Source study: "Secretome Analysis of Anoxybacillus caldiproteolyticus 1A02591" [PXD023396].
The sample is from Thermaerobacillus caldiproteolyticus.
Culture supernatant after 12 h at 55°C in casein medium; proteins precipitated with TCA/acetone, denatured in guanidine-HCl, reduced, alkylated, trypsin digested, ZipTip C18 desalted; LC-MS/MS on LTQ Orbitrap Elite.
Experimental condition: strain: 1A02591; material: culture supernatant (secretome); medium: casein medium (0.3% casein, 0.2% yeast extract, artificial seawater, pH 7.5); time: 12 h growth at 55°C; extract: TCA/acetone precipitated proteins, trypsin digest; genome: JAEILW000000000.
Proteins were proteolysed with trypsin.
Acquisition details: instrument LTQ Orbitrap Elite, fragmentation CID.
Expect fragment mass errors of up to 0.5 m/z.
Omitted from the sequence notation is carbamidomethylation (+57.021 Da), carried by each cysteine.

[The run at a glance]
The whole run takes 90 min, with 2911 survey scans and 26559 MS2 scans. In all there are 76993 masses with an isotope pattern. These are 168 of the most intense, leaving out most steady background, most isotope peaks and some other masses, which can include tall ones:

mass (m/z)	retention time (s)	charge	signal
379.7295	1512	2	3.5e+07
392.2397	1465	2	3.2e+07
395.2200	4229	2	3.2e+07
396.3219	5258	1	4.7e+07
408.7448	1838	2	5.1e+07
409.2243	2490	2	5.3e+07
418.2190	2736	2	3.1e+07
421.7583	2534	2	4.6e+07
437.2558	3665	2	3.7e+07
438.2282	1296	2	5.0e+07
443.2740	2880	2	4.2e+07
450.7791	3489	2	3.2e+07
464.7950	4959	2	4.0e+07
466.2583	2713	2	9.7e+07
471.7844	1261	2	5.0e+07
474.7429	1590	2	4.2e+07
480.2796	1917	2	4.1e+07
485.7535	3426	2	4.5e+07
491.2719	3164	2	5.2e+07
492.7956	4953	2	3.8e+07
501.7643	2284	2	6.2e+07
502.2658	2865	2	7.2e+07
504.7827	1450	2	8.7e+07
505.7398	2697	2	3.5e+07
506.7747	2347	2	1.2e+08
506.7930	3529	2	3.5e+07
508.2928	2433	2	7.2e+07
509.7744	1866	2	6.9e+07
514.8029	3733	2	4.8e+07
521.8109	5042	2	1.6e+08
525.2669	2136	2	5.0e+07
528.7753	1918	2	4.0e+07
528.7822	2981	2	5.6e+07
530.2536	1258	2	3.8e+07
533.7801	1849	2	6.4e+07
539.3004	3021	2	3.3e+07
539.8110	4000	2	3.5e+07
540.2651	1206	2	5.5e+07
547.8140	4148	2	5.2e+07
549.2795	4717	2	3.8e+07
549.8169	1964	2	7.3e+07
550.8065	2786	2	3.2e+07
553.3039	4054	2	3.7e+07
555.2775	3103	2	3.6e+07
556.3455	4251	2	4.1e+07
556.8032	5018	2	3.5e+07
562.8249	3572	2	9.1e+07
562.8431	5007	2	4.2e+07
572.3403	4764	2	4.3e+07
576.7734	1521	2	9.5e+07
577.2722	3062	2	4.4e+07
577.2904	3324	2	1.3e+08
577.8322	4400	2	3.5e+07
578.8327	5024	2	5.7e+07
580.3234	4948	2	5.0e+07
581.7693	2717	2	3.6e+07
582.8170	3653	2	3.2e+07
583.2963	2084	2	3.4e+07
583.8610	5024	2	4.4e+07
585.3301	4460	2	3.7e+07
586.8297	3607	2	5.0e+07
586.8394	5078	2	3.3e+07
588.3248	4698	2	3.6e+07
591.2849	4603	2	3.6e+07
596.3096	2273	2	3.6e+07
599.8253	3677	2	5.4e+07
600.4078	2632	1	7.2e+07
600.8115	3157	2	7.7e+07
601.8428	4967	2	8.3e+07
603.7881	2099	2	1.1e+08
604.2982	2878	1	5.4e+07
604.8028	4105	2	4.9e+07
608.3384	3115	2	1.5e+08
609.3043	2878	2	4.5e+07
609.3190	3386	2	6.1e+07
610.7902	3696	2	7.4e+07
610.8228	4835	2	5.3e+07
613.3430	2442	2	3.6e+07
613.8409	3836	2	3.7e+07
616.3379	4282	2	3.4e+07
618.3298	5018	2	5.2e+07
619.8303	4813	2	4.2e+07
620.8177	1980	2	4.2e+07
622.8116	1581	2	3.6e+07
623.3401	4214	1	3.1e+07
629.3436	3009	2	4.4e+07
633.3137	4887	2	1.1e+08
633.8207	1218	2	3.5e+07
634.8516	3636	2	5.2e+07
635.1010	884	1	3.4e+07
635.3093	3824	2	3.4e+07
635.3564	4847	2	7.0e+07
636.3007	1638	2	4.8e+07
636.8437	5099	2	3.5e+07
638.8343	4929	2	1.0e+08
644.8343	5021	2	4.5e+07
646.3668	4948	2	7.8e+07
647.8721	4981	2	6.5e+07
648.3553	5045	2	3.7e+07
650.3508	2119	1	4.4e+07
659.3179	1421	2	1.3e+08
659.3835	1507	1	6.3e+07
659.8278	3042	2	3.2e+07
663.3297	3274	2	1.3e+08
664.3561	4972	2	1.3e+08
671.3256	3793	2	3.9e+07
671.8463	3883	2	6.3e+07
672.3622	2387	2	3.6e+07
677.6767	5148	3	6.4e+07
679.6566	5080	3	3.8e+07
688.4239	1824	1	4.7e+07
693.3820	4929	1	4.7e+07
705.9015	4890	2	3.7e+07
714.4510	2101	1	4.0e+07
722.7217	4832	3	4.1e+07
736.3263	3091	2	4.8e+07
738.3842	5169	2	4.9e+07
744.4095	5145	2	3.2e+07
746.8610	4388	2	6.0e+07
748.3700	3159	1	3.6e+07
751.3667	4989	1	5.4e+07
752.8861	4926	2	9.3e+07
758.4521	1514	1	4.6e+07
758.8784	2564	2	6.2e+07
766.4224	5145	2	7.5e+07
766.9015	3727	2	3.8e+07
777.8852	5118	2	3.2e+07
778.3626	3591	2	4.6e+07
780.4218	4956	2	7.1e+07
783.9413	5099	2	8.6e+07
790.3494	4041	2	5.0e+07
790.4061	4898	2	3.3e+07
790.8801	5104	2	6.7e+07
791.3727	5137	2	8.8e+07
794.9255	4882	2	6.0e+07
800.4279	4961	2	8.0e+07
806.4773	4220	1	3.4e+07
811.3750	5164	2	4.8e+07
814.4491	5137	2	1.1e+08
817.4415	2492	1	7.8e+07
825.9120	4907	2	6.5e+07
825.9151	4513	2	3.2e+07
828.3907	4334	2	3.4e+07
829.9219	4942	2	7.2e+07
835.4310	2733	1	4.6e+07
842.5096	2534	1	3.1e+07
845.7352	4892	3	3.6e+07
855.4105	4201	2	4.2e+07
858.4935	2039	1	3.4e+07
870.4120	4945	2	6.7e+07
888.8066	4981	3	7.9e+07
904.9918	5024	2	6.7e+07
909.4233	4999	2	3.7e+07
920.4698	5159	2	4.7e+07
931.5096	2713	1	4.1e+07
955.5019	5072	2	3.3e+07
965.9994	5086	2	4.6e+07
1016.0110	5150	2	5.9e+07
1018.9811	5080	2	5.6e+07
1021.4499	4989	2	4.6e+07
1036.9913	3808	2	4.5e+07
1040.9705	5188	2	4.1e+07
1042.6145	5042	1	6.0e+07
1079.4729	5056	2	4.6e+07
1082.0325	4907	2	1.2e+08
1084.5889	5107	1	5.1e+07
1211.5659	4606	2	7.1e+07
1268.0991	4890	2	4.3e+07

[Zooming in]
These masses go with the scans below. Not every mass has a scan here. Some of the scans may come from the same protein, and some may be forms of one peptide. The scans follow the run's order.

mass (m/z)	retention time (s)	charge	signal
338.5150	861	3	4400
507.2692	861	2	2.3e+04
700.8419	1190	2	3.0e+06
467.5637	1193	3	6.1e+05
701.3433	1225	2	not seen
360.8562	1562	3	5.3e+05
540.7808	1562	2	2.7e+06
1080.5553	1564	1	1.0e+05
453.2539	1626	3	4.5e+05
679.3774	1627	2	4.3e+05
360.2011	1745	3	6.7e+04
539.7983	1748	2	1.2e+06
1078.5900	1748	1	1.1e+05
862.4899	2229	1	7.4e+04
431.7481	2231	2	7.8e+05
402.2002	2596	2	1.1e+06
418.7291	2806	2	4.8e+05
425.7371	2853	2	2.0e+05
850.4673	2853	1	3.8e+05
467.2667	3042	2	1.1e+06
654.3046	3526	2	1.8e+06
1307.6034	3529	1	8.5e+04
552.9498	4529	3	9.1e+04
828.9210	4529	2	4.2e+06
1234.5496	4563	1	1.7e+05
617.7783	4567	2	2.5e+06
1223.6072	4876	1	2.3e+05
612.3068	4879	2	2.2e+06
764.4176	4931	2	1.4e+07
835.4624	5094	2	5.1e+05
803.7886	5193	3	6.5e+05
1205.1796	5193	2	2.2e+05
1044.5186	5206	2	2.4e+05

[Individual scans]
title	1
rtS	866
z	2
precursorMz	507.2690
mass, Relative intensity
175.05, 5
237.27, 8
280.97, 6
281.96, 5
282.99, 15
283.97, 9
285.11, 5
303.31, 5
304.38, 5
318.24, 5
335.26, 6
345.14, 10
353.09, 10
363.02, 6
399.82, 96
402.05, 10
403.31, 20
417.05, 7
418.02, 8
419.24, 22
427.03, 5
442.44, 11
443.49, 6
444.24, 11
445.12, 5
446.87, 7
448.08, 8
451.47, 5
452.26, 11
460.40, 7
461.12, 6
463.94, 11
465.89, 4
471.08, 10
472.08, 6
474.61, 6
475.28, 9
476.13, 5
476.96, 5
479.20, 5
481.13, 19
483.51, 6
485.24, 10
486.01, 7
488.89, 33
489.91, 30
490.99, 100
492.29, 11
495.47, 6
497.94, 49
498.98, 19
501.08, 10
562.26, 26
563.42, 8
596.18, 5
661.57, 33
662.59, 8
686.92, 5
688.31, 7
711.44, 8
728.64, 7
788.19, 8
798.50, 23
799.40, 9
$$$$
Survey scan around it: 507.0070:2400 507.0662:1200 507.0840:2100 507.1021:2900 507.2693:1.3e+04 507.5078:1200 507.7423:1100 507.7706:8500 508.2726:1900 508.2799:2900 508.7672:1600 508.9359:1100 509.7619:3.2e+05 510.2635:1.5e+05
Ions assigned:
175.05: y1
303.31: y2
402.05: y3
562.26: y4
661.57: y5
798.50: y6
399.82: y6^2+
463.94: y7^2+
353.09: b3
452.26: b4
711.44: b6
335.26: b3-H2O
497.94: precursor-H2O^2+
563.42: y4 isotope
662.59: y5 isotope
799.40: y6 isotope
Suggested sequence: SQHVCVKR (0.99)

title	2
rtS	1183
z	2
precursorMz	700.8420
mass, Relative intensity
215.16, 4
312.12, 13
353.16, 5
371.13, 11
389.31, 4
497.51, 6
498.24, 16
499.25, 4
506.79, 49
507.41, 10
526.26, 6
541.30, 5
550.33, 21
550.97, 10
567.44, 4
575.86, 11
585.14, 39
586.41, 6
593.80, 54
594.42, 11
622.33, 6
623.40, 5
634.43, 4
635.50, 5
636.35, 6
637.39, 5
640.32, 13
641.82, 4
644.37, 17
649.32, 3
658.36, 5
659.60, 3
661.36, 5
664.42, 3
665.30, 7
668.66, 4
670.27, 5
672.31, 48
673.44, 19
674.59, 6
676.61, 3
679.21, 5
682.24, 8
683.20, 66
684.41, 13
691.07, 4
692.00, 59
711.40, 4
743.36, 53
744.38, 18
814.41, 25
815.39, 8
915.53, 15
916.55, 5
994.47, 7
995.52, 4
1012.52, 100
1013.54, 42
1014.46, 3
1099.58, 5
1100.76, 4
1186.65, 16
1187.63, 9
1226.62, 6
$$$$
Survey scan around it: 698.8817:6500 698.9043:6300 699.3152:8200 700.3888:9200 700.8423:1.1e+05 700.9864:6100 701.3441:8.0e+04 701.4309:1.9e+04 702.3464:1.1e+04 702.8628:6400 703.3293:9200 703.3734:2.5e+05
Ions assigned:
312.12: y2
498.24: y4
585.14: y5
672.31: y6
743.36: y7
814.41: y8
915.53: y9
1012.52: y10
506.79: y10^2+
1099.58: y11
550.33: y11^2+
1186.65: y12
593.80: y12^2+
644.37: y13^2+
215.16: b2
389.31: b4
658.36: b7
1226.62: b13
994.47: y10-H2O
371.13: b4-H2O
640.32: b7-H2O
711.40: b8-H2O
692.00: precursor-H2O^2+
499.25: y4 isotope
673.44: y6 isotope
744.38: y7 isotope
815.39: y8 isotope
916.55: y9 isotope
1013.54: y10 isotope
1100.76: y11 isotope
1187.63: y12 isotope
Suggested sequence: LTSSPTAASSGEHR (0.99)

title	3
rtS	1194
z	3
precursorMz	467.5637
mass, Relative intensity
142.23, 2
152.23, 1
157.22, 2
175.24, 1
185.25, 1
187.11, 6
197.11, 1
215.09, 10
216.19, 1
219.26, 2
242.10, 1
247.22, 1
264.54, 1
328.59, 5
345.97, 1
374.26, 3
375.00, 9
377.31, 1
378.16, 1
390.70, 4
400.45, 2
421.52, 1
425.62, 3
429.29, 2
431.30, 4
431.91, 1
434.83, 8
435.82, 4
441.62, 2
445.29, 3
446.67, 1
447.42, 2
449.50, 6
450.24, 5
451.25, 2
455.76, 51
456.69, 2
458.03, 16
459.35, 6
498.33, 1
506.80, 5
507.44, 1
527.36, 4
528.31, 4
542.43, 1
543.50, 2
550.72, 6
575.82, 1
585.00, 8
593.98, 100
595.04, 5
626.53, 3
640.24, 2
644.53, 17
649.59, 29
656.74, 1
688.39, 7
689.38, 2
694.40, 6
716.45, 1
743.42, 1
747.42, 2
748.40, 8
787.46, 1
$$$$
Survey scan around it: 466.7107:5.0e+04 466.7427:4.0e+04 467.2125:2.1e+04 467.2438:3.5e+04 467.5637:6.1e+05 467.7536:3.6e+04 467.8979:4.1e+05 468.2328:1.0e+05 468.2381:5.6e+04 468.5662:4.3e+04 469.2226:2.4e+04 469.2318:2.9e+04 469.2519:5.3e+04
Same neutral mass as scan 2, at another charge and at about the same time. The peaks in common include that scan's b2, y10^2+, y12^2+ and y13^2+.
Ions assigned:
458.03: y9^2+
506.80: y10^2+
593.98: y12^2+
644.53: y13^2+
215.09: b2
187.11: a2
585.00: y12-H2O^2+ or y5
Suggested sequence: LTSSPTAASSGEHR (0.99)

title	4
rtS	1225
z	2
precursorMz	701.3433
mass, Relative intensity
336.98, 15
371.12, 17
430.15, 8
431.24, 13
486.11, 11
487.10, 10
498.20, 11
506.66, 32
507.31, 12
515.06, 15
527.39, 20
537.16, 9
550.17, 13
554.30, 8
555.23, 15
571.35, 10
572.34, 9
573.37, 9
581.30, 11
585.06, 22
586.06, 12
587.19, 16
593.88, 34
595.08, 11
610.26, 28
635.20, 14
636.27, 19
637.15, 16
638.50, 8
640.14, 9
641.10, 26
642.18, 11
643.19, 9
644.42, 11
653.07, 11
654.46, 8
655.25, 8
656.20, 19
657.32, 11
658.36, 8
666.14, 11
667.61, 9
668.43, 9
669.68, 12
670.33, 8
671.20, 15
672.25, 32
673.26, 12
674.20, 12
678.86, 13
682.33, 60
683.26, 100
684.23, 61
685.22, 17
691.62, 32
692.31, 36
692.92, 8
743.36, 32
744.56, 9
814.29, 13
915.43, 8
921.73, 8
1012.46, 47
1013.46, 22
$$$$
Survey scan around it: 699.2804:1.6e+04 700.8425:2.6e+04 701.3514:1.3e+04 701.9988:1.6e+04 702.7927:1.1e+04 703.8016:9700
Ions assigned:
498.20: y4
672.25: y6
743.36: y7
814.29: y8
915.43: y9
1012.46: y10
506.66: y10^2+
593.88: y12^2+
644.42: y13^2+
486.11: b5
587.19: b6
371.12: b4-H2O
691.62: precursor-H2O^2+
673.26: y6 isotope
744.56: y7 isotope
1013.46: y10 isotope
Suggested sequence: LTSSPTAASSGEHR at M+1 (0.99)

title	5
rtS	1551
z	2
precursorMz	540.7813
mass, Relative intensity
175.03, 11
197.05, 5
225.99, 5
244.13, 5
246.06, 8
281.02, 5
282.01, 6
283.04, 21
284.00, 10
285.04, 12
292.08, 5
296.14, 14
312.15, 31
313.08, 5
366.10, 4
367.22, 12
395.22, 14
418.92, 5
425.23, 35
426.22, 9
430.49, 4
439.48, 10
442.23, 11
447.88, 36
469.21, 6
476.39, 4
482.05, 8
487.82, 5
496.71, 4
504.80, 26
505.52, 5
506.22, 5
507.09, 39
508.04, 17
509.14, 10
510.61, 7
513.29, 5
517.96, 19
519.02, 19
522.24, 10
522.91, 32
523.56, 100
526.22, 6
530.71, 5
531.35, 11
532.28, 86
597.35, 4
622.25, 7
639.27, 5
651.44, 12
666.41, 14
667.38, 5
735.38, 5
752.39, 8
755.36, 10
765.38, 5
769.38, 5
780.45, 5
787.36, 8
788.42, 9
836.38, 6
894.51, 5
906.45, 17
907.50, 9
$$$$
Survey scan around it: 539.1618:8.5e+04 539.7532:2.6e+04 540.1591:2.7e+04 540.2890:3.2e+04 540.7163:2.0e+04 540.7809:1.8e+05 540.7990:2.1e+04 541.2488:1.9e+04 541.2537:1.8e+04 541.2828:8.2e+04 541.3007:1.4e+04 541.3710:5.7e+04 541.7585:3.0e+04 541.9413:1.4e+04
Ions assigned:
175.03: y1
312.15: y2
425.23: y3
666.41: y5
780.45: y6
894.51: y7
447.88: y7^2+
769.38: b7
906.45: b8
283.04: b3-H2O
526.22: b5-NH3
639.27: b6-NH3
752.39: b7-NH3
426.22: y3 isotope
667.38: y5 isotope
907.50: b8 isotope
Suggested sequence: GENNQLLHR (0.95)

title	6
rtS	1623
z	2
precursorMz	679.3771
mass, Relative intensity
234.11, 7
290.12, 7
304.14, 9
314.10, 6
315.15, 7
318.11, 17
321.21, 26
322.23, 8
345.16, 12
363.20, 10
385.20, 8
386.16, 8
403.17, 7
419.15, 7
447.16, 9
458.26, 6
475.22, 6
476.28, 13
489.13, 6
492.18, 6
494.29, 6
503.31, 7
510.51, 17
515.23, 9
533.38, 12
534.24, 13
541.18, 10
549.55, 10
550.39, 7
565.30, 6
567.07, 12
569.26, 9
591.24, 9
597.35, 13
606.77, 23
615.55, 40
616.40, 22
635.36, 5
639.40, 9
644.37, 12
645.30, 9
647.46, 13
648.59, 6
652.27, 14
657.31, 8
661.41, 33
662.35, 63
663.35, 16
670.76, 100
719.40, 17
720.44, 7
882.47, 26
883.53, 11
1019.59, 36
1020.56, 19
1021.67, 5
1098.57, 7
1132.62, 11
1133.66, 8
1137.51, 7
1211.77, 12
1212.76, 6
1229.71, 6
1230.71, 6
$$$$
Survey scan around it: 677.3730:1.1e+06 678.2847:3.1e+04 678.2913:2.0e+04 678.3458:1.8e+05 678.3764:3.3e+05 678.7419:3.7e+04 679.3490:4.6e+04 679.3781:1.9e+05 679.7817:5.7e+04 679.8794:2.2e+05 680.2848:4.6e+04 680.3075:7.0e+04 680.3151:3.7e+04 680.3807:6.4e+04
Ions assigned:
533.38: y5
662.35: y6
719.40: y7
882.47: y8
1019.59: y9
510.51: y9^2+
1132.62: y10
567.07: y10^2+
1229.71: y11
615.55: y11^2+
476.28: b4
639.40: b5
1098.57: b10
644.37: y6-H2O
321.21: b3-H2O
458.26: b4-H2O
670.76: precursor-H2O^2+
663.35: y6 isotope
720.44: y7 isotope
883.53: y8 isotope
1020.56: y9 isotope
1133.66: y10 isotope
1230.71: y11 isotope
Suggested sequence: KPLHYGETATIK (0.99)

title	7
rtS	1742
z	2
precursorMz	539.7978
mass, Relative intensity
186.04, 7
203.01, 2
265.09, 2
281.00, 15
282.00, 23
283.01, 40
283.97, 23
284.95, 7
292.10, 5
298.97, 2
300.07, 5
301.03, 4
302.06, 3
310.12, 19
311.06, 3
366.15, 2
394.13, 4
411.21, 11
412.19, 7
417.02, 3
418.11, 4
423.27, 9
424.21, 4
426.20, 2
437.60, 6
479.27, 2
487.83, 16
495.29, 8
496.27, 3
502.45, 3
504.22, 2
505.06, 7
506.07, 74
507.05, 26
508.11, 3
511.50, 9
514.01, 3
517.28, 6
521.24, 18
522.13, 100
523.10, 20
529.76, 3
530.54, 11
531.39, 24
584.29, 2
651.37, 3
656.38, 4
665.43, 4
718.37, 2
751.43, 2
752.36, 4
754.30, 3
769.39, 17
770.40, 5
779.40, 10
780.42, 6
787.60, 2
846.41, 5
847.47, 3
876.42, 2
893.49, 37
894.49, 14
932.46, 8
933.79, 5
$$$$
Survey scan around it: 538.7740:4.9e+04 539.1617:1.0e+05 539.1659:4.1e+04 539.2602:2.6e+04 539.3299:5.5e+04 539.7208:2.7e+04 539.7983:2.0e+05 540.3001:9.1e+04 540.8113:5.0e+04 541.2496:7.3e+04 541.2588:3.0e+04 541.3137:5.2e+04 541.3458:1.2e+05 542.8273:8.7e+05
Ions assigned:
310.12: y2
423.27: y3
665.43: y5
779.40: y6
893.49: y7
511.50: y8^2+
186.04: b2
300.07: b3
656.38: b6
769.39: b7
932.46: b8
292.10: y2-H2O
876.42: y7-NH3
282.00: b3-H2O
283.01: b3-NH3
751.43: b7-H2O
752.36: b7-NH3
530.54: precursor-H2O^2+
770.40: b7 isotope
780.42: y6 isotope
894.49: y7 isotope
Suggested sequence: GKNNELIYK (0.98)

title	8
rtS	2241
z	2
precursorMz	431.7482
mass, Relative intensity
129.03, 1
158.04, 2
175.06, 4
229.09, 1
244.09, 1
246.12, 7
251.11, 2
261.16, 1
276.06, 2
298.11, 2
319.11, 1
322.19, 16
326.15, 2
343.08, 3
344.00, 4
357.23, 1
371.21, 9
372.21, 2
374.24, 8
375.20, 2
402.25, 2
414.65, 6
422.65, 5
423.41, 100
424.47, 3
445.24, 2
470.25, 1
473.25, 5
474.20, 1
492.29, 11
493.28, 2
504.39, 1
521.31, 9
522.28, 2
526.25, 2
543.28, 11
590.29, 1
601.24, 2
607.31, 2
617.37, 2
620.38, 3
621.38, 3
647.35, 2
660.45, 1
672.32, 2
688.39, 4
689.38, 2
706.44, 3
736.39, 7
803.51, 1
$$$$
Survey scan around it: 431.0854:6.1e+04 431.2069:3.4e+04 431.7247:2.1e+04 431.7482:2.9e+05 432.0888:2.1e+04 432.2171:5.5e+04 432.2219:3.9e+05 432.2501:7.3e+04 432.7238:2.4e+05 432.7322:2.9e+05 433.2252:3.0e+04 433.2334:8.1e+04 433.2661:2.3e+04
Ions assigned:
175.06: y1
246.12: y2
492.29: y4
607.31: y5
706.44: y6
371.21: b3
470.25: b4
617.37: b5
158.04: y1-NH3
372.21: b3 isotope
493.28: y4 isotope
Suggested sequence: RVDVFAR (0.99)

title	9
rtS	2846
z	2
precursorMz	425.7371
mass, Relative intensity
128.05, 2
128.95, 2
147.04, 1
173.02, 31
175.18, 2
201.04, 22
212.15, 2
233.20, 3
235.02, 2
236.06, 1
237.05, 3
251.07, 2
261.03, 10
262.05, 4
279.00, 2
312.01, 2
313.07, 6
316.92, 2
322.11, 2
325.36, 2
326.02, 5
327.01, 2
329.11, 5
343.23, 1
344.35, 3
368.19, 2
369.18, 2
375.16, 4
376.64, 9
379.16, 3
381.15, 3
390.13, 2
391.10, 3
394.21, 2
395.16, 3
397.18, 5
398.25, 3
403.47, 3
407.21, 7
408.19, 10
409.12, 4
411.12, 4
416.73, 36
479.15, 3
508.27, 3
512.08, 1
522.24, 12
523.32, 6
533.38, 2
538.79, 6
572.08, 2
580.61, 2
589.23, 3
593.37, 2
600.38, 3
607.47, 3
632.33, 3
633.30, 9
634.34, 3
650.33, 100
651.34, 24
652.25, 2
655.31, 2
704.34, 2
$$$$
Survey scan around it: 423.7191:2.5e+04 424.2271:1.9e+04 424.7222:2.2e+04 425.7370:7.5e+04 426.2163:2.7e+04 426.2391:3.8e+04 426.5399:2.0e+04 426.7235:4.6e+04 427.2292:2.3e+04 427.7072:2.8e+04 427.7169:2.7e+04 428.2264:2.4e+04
Ions assigned:
375.16: y3
522.24: y4
650.33: y5
201.04: b2
329.11: b3
589.23: b5
632.33: y5-H2O
633.30: y5-NH3
312.01: b3-NH3
173.02: a2
416.73: precursor-H2O^2+
634.34: y5-NH3 isotope
651.34: y5 isotope
Suggested sequence: TVQFIDK (0.98)

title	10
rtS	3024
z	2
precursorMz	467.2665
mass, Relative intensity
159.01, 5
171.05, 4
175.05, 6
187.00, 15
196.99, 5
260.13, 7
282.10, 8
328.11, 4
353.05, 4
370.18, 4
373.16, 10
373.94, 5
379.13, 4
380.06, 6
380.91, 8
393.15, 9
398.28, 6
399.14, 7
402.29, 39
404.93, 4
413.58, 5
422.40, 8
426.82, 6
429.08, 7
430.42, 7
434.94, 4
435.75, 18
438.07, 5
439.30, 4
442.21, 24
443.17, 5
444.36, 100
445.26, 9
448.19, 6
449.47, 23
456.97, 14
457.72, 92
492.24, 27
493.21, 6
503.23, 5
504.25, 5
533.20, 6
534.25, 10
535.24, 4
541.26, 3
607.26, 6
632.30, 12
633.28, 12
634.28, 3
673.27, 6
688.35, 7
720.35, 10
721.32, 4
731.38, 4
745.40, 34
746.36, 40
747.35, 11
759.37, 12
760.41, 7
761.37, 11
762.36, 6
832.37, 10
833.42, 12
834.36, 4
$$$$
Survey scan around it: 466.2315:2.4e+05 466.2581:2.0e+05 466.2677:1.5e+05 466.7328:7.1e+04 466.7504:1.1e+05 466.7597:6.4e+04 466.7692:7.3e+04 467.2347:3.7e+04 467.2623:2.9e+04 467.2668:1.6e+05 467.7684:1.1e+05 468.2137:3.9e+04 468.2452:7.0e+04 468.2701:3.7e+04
Ions assigned:
175.05: y1
393.15: y3
492.24: y4
607.26: y5
720.35: y6
442.21: b4
541.26: b5
688.35: b6
759.37: b7
196.99: b2-NH3
731.38: a7
443.17: b4 isotope
493.21: y4 isotope
721.32: y6 isotope
760.41: b7 isotope
Suggested sequence: GRLDVFAR (0.90)

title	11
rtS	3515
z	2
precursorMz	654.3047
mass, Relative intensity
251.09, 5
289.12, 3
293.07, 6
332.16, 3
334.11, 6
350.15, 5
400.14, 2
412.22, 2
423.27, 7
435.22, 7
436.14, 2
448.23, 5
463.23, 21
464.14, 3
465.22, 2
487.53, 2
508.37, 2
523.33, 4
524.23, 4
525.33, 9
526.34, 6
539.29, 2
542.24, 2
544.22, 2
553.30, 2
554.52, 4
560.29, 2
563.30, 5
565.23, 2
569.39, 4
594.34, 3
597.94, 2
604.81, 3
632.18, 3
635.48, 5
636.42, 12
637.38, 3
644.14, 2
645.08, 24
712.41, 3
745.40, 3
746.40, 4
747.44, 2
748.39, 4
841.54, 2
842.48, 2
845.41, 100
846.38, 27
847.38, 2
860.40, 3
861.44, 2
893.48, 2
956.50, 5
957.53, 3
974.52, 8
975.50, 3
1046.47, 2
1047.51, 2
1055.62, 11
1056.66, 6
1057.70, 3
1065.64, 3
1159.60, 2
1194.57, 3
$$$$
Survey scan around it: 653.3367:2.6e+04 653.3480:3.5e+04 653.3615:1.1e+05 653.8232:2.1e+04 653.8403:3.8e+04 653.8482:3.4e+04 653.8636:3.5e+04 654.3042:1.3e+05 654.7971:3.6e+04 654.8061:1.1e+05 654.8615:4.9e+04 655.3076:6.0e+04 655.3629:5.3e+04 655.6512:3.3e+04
Ions assigned:
448.23: y3
563.30: y4
748.39: y6
845.41: y7
423.27: y7^2+
974.52: y8
569.39: y9^2+
1194.57: y10
334.11: b3
463.23: b4
560.29: b5
745.40: b7
860.40: b8
1046.47: b9
956.50: y8-H2O
542.24: b5-H2O
435.22: a4
645.08: precursor-H2O^2+
464.14: b4 isotope
846.38: y7 isotope
861.44: b8 isotope
957.53: y8-H2O isotope
975.50: y8 isotope
1047.51: b9 isotope
Suggested sequence: IGYEPGQDWSR (0.99)

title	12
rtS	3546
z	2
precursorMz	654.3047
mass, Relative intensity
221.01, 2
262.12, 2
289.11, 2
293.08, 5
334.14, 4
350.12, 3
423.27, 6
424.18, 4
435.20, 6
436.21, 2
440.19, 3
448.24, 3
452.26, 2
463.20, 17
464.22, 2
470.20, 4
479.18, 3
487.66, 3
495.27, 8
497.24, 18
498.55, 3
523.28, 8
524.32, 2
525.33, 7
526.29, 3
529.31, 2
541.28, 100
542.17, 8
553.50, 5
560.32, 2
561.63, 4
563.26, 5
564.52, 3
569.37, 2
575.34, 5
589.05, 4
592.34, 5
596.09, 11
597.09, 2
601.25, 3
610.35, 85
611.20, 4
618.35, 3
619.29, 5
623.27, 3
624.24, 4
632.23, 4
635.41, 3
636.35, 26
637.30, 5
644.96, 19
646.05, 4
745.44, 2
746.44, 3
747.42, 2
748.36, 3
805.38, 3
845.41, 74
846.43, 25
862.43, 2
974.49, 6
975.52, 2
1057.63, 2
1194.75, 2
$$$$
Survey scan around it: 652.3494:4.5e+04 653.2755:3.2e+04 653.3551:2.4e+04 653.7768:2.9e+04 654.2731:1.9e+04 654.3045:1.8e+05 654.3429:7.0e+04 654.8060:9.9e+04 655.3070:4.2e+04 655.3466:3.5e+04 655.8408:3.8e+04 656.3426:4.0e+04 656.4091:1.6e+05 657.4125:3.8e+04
Same precursor as scan 11. Shared peaks include that scan's b7, y3, y4, y6, y7, y7^2+, y8 and y9^2+.
Ions assigned:
262.12: y2
448.24: y3
563.26: y4
748.36: y6
845.41: y7
423.27: y7^2+
974.49: y8
569.37: y9^2+
334.14: b3
463.20: b4
560.32: b5
745.44: b7
435.20: a4
644.96: precursor-H2O^2+
464.22: b4 isotope
846.43: y7 isotope
975.52: y8 isotope
Suggested sequence: IGYEPGQDWSR (0.99)

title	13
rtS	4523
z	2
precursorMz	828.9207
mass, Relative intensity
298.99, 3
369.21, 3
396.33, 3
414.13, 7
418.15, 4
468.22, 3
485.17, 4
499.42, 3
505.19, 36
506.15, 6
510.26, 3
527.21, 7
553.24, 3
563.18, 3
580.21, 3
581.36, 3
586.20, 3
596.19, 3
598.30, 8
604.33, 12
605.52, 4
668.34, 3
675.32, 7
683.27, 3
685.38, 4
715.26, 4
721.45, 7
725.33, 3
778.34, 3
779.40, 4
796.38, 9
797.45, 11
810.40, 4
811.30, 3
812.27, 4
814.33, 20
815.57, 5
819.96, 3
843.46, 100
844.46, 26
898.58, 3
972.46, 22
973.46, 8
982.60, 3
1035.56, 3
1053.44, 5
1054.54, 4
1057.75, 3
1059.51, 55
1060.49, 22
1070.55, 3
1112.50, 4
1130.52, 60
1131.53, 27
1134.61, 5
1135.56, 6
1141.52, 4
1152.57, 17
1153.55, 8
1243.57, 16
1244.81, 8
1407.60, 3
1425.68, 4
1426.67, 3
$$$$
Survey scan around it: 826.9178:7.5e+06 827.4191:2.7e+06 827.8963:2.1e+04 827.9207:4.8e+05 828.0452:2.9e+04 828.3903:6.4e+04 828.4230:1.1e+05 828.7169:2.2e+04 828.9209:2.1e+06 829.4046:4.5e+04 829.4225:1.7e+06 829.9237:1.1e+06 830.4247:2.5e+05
Ions assigned:
418.15: y3
505.19: y4
604.33: y5
675.32: y6
843.46: y8
972.46: y9
1059.51: y10
1130.52: y11
1243.57: y12
414.13: b4
527.21: b5
598.30: b6
685.38: b7
814.33: b8
1053.44: b11
1152.57: b12
1425.68: b14
586.20: y5-H2O
1112.50: y11-H2O
510.26: b5-NH3
580.21: b6-H2O
581.36: b6-NH3
668.34: b7-NH3
796.38: b8-H2O
797.45: b8-NH3
1035.56: b11-H2O
1134.61: b12-H2O
1135.56: b12-NH3
1407.60: b14-H2O
819.96: precursor-H2O^2+
506.15: y4 isotope
605.52: y5 isotope
844.46: y8 isotope
973.46: y9 isotope
1054.54: b11 isotope
1060.49: y10 isotope
1131.53: y11 isotope
1153.55: b12 isotope
1426.67: b14 isotope
Suggested sequence: LDGQIASEPAAVSWGR (0.99)

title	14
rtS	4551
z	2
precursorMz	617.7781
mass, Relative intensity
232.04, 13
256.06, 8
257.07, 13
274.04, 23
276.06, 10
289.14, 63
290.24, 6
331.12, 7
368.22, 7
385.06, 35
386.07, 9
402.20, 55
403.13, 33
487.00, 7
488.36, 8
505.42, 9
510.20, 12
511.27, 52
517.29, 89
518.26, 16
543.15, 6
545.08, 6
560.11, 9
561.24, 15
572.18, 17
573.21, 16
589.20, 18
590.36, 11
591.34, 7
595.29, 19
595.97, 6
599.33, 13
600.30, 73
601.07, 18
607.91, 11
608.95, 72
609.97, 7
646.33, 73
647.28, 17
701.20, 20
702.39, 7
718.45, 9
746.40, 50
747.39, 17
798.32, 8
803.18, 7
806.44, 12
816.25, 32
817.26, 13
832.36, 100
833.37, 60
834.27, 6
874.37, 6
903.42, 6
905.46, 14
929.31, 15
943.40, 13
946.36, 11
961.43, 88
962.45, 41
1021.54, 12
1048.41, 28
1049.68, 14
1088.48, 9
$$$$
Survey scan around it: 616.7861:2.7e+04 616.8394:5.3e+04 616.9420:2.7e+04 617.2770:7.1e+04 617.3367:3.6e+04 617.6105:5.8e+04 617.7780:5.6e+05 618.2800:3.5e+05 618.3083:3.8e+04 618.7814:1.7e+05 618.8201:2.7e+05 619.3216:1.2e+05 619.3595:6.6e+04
Ions assigned:
232.04: y2
289.14: y3
402.20: y4
517.29: y5
646.33: y6
832.36: y7
961.43: y8
1048.41: y9
274.04: b2
589.20: b4
946.36: b7
943.40: y8-H2O
256.06: b2-H2O
257.07: b2-NH3
385.06: b3-H2O
561.24: a4
608.95: precursor-H2O^2+
386.07: b3-H2O isotope
518.26: y5 isotope
647.28: y6 isotope
962.45: y8 isotope
Suggested sequence: WSEWEDLGGR (0.99)

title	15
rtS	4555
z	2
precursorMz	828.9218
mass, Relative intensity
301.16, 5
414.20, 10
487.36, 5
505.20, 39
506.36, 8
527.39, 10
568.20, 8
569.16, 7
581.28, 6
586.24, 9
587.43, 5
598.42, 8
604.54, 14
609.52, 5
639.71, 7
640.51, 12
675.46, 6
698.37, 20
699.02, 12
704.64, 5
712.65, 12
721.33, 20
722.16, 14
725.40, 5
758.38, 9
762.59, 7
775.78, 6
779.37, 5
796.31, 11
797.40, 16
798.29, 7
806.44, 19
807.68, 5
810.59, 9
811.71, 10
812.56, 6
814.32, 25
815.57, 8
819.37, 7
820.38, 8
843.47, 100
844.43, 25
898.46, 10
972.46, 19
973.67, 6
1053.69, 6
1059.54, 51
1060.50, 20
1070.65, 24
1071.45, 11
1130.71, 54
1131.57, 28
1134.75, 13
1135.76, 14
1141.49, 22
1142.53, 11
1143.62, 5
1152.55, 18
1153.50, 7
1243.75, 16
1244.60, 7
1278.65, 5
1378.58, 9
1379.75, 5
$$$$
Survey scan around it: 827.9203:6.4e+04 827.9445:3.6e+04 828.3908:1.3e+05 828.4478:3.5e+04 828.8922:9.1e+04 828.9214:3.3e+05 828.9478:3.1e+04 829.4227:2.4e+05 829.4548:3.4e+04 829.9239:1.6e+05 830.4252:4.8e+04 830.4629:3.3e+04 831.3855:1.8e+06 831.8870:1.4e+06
The same precursor as scan 13. The peaks in common include scan 13's y4, y5, y6, y8, y9, y10, y11 and y12.
Ions assigned:
505.20: y4
604.54: y5
675.46: y6
843.47: y8
972.46: y9
1059.54: y10
1130.71: y11
1243.75: y12
414.20: b4
527.39: b5
598.42: b6
814.32: b8
1053.69: b11
1152.55: b12
586.24: y5-H2O
581.28: b6-NH3
796.31: b8-H2O
797.40: b8-NH3
506.36: y4 isotope
798.29: b8-NH3 isotope
844.43: y8 isotope
1060.50: y10 isotope
1131.57: y11 isotope
1153.50: b12 isotope
1244.60: y12 isotope
Suggested sequence: LDGQIASEPAAVSWGR (0.99)

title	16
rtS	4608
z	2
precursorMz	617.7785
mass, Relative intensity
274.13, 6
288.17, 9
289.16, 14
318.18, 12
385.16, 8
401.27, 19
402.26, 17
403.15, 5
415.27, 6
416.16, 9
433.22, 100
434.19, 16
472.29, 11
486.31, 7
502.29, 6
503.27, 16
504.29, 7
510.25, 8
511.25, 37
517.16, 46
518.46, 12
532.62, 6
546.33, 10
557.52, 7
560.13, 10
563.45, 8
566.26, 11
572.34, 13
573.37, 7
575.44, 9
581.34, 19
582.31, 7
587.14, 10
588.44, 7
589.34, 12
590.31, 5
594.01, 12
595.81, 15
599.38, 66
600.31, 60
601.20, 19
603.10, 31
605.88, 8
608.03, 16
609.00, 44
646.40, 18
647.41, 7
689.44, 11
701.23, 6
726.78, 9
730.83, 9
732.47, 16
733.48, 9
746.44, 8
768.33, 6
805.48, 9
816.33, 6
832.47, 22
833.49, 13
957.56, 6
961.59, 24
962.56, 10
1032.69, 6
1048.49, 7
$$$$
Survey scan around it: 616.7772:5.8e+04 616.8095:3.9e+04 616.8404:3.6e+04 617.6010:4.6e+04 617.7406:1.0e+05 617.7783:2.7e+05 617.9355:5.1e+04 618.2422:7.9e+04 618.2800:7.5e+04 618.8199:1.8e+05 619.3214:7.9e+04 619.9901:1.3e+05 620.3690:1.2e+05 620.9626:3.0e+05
Same precursor as scan 14. The peaks in common include that scan's b2, b4, y3, y5, y6, y7, y8 and y9.
Ions assigned:
289.16: y3
517.16: y5
646.40: y6
832.47: y7
961.59: y8
1048.49: y9
274.13: b2
589.34: b4
385.16: b3-H2O
609.00: precursor-H2O^2+
590.31: b4 isotope
647.41: y6 isotope
962.56: y8 isotope
Suggested sequence: WSEWEDLGGR (0.99)

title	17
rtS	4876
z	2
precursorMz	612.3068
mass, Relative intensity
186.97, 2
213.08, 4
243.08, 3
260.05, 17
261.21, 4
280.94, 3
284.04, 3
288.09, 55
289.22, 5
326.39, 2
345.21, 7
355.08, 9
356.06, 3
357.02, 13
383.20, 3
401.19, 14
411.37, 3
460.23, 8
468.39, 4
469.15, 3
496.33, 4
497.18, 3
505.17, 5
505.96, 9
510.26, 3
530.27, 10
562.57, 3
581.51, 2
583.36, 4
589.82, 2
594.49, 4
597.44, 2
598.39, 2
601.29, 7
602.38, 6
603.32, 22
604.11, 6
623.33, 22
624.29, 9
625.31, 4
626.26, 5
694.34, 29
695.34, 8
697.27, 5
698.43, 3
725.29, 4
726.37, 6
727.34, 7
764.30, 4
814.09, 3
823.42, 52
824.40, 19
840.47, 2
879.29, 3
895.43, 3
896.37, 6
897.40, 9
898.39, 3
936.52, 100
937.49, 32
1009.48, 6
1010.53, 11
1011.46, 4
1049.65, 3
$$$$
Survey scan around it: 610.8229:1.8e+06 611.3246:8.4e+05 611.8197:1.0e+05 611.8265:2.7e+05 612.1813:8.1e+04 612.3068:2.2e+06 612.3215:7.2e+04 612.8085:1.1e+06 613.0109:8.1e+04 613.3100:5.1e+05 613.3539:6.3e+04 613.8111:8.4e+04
Ions assigned:
345.21: y3
460.23: y4
623.33: y5
694.34: y6
823.42: y7
936.52: y8
288.09: b2
401.19: b3
530.27: b4
601.29: b5
764.30: b6
879.29: b7
383.20: b3-H2O
583.36: b5-H2O
260.05: a2
603.32: precursor-H2O^2+
624.29: y5 isotope
695.34: y6 isotope
824.40: y7 isotope
937.49: y8 isotope
Suggested sequence: TWIEAYDGIR (0.99)

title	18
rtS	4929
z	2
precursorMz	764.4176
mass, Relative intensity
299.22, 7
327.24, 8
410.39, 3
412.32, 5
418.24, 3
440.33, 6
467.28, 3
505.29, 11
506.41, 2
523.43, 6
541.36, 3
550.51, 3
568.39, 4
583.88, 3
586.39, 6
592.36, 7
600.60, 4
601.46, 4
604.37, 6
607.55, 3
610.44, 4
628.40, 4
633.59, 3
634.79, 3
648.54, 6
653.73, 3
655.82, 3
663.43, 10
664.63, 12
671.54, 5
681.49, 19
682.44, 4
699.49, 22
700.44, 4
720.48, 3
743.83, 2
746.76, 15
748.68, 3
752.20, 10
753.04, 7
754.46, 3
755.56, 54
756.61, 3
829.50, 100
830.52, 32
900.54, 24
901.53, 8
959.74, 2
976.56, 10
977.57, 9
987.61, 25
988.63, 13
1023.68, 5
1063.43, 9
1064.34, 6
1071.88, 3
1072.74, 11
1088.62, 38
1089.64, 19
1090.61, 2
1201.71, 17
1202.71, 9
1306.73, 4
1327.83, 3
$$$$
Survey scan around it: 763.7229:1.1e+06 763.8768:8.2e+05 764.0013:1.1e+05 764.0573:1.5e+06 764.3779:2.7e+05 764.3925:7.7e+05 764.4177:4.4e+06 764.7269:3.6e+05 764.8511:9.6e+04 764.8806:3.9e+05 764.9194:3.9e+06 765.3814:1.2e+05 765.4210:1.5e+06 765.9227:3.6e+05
Ions assigned:
418.24: y3
505.29: y4
604.37: y5
829.50: y8
900.54: y9
987.61: y10
1088.62: y11
1201.71: y12
601.46: y12^2+
327.24: b4
440.33: b5
541.36: b6
628.40: b7
699.49: b8
1023.68: b12
586.39: y5-H2O
523.43: b6-H2O
610.44: b7-H2O
681.49: b8-H2O
299.22: a4
412.32: a5
755.56: precursor-H2O^2+
506.41: y4 isotope
682.44: b8-H2O isotope
700.44: b8 isotope
830.52: y8 isotope
901.53: y9 isotope
988.63: y10 isotope
1089.64: y11 isotope
1202.71: y12 isotope
Suggested sequence: LGGVITSAPGAVSWGR (0.99)

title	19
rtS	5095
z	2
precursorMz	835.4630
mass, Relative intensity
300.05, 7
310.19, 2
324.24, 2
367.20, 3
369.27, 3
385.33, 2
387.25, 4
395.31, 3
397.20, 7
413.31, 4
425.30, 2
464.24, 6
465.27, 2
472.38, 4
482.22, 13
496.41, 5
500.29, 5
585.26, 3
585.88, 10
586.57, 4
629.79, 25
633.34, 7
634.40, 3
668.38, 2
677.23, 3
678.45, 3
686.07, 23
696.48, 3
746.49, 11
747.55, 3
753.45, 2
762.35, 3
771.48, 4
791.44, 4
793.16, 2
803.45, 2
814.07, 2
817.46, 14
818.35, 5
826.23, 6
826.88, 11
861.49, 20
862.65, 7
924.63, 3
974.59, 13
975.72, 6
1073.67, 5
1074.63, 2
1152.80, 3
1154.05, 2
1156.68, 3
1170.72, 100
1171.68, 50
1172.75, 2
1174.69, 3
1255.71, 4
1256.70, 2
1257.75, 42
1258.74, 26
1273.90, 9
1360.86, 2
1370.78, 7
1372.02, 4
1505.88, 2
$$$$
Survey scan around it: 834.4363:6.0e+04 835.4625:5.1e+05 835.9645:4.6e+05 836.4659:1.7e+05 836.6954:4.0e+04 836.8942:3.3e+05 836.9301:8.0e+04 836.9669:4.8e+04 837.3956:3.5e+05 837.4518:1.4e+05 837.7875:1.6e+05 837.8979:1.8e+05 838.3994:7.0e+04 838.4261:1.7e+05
Ions assigned:
310.19: y2
397.20: y3
496.41: y4
633.34: y5
746.49: y6
861.49: y7
974.59: y8
1073.67: y9
1170.72: y10
585.88: y10^2+
1257.75: y11
629.79: y11^2+
1370.78: y12
686.07: y12^2+
413.31: b4
500.29: b5
696.48: b7
924.63: b9
1174.69: b11
1273.90: b12
1360.86: b13
395.31: b4-H2O
482.22: b5-H2O
678.45: b7-H2O
791.44: b8-H2O
1156.68: b11-H2O
1255.71: b12-H2O
1505.88: b14-H2O
385.33: a4
472.38: a5
634.40: y5 isotope
747.55: y6 isotope
862.65: y7 isotope
975.72: y8 isotope
1074.63: y9 isotope
1171.68: y10 isotope
1256.70: b12-H2O isotope
1258.74: y11 isotope
Suggested sequence: EGIISPVIDLHVSYK (0.99)

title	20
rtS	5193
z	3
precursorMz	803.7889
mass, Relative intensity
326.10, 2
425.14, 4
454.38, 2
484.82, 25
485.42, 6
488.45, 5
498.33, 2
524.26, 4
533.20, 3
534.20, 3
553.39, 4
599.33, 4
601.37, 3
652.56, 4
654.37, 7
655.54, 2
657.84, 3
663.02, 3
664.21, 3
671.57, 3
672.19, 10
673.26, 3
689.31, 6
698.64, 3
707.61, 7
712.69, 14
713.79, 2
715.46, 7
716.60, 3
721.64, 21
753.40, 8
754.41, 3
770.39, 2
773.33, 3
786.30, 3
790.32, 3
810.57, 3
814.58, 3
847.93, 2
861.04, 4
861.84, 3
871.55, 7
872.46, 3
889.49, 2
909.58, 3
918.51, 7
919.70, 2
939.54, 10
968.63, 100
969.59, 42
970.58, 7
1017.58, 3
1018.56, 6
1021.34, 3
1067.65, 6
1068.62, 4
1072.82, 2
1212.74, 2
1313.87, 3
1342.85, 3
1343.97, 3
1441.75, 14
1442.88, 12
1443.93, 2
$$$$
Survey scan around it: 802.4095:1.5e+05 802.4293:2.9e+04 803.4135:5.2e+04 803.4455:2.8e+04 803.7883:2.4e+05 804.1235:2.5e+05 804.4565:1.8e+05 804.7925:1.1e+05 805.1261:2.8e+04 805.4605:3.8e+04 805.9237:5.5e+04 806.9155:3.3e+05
Ions assigned:
814.58: y8
968.63: y10
484.82: y10^2+
1067.65: y11
1342.85: b12
672.19: b12^2+
1441.75: b13
721.64: b13^2+
498.33: y5-NH3
712.69: b13-H2O^2+ or y14^2+
969.59: y10 isotope
1343.97: b12 isotope
1442.88: b13 isotope
Suggested sequence: EGKYVIPTPLPFVPGAEVAGIVR (0.90)

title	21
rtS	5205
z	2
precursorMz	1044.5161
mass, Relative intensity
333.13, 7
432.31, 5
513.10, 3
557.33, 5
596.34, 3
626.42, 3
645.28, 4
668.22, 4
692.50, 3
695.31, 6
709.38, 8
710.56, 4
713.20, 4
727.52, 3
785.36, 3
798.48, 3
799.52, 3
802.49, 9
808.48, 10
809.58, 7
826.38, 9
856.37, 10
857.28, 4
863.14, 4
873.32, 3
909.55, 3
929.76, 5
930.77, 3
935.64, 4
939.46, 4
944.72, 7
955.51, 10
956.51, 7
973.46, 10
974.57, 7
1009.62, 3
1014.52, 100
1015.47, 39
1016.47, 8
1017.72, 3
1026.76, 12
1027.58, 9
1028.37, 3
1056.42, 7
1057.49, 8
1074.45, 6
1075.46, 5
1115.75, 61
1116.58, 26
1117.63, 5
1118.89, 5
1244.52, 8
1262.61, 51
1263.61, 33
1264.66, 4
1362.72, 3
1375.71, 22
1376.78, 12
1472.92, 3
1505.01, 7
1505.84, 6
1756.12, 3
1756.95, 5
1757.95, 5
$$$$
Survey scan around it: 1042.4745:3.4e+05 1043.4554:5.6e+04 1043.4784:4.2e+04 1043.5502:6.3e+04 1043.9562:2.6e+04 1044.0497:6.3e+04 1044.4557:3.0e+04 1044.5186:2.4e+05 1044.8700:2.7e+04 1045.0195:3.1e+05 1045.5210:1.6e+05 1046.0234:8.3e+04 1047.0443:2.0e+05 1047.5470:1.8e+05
Ions assigned:
333.13: y3
432.31: y4
802.49: y8
1014.52: y10
1115.75: y11
1262.61: y12
1375.71: y13
863.14: y16^2+
713.20: b6
826.38: b7
973.46: b8
1074.45: b9
785.36: y8-NH3
695.31: b6-H2O
808.48: b7-H2O
955.51: b8-H2O
1056.42: b9-H2O
1057.49: b9-NH3
798.48: a7
809.58: b7-H2O isotope
956.51: b8-H2O isotope
974.57: b8 isotope
1015.47: y10 isotope
1075.46: b9 isotope
1116.58: y11 isotope
1263.61: y12 isotope
1376.78: y13 isotope
Suggested sequence: VTYGYEIFTPN[Deamidated]GELAVTGR (0.95)

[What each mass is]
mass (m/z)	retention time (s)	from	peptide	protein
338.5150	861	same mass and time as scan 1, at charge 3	SQHVCVKR	Acyl-CoA thioester hydrolase (A0A7V9Z7P3)
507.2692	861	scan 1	SQHVCVKR	Acyl-CoA thioester hydrolase (A0A7V9Z7P3)
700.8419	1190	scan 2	LTSSPTAASSGEHR	PLL-like beta propeller domain-containing protein (A0A7V9Z505)
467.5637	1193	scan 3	LTSSPTAASSGEHR	PLL-like beta propeller domain-containing protein (A0A7V9Z505)
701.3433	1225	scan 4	LTSSPTAASSGEHR at M+1	PLL-like beta propeller domain-containing protein (A0A7V9Z505)
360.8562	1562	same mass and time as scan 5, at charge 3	GENNQLLHR	PLL-like beta propeller domain-containing protein (A0A7V9Z505)
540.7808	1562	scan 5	GENNQLLHR	PLL-like beta propeller domain-containing protein (A0A7V9Z505)
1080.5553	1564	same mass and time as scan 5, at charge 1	GENNQLLHR	PLL-like beta propeller domain-containing protein (A0A7V9Z505)
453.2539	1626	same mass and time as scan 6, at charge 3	KPLHYGETATIK	Acyl-CoA thioester hydrolase (A0A7V9Z7P3)
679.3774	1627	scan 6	KPLHYGETATIK	Acyl-CoA thioester hydrolase (A0A7V9Z7P3)
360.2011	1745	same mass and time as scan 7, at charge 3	GKNNELIYK	PLL-like beta propeller domain-containing protein (A0A7V9Z505)
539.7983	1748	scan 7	GKNNELIYK	PLL-like beta propeller domain-containing protein (A0A7V9Z505)
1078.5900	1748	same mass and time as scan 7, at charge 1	GKNNELIYK	PLL-like beta propeller domain-containing protein (A0A7V9Z505)
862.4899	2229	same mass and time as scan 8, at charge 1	RVDVFAR	PLL-like beta propeller domain-containing protein (A0A7V9Z505)
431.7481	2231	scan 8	RVDVFAR	PLL-like beta propeller domain-containing protein (A0A7V9Z505)
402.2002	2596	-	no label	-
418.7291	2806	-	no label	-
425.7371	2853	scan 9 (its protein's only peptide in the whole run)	TVQFIDK	Putative ABC transport system substrate-binding protein (A0A7W0C054) (rests on one peptide)
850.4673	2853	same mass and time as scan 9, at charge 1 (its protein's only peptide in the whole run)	TVQFIDK	Putative ABC transport system substrate-binding protein (A0A7W0C054) (rests on one peptide)
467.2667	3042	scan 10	GRLDVFAR	PLL-like beta propeller domain-containing protein (A0A7V9Z505)
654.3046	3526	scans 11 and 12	IGYEPGQDWSR	PLL-like beta propeller domain-containing protein (A0A7V9Z505)
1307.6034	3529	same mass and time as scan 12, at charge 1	IGYEPGQDWSR	PLL-like beta propeller domain-containing protein (A0A7V9Z505)
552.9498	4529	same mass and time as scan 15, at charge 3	LDGQIASEPAAVSWGR	PLL-like beta propeller domain-containing protein (A0A7V9Z505)
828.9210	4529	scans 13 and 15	LDGQIASEPAAVSWGR	PLL-like beta propeller domain-containing protein (A0A7V9Z505)
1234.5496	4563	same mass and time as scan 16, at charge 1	WSEWEDLGGR	PLL-like beta propeller domain-containing protein (A0A7V9Z505)
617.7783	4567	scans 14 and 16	WSEWEDLGGR	PLL-like beta propeller domain-containing protein (A0A7V9Z505)
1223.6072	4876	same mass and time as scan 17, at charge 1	TWIEAYDGIR	Acyl-CoA thioester hydrolase (A0A7V9Z7P3)
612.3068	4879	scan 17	TWIEAYDGIR	Acyl-CoA thioester hydrolase (A0A7V9Z7P3)
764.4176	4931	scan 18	LGGVITSAPGAVSWGR	PLL-like beta propeller domain-containing protein (A0A7V9Z505)
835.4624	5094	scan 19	EGIISPVIDLHVSYK	Acyl-CoA thioester hydrolase (A0A7V9Z7P3)
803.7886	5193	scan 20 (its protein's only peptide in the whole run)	EGKYVIPTPLPFVPGAEVAGIVR	NADPH2:quinone reductase (A0A7W0BXN3) (rests on one peptide)
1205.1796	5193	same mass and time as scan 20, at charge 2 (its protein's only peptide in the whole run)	EGKYVIPTPLPFVPGAEVAGIVR	NADPH2:quinone reductase (A0A7W0BXN3) (rests on one peptide)
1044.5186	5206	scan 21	VTYGYEIFTPN[Deamidated]GELAVTGR	Acyl-CoA thioester hydrolase (A0A7V9Z7P3)

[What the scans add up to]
- Scans 1, 6, 17, 19 and 21: 5 peptides of Acyl-CoA thioester hydrolase (HNR31_002263, A0A7V9Z7P3, Thermaerobacillus caldiproteolyticus). These scans cover residues 52-115 of its 139 residues.
- Scans 2, 3, 4, 5, 7, 8, 10, 11, 12, 13, 14, 15, 16 and 18: 9 peptides of PLL-like beta propeller domain-containing protein (HNR31_000957, A0A7V9Z505, Thermaerobacillus caldiproteolyticus). These scans cover residues 133-143, 209-215, 282-297, 321-344, 351-359 and 372-404 of its 407 residues.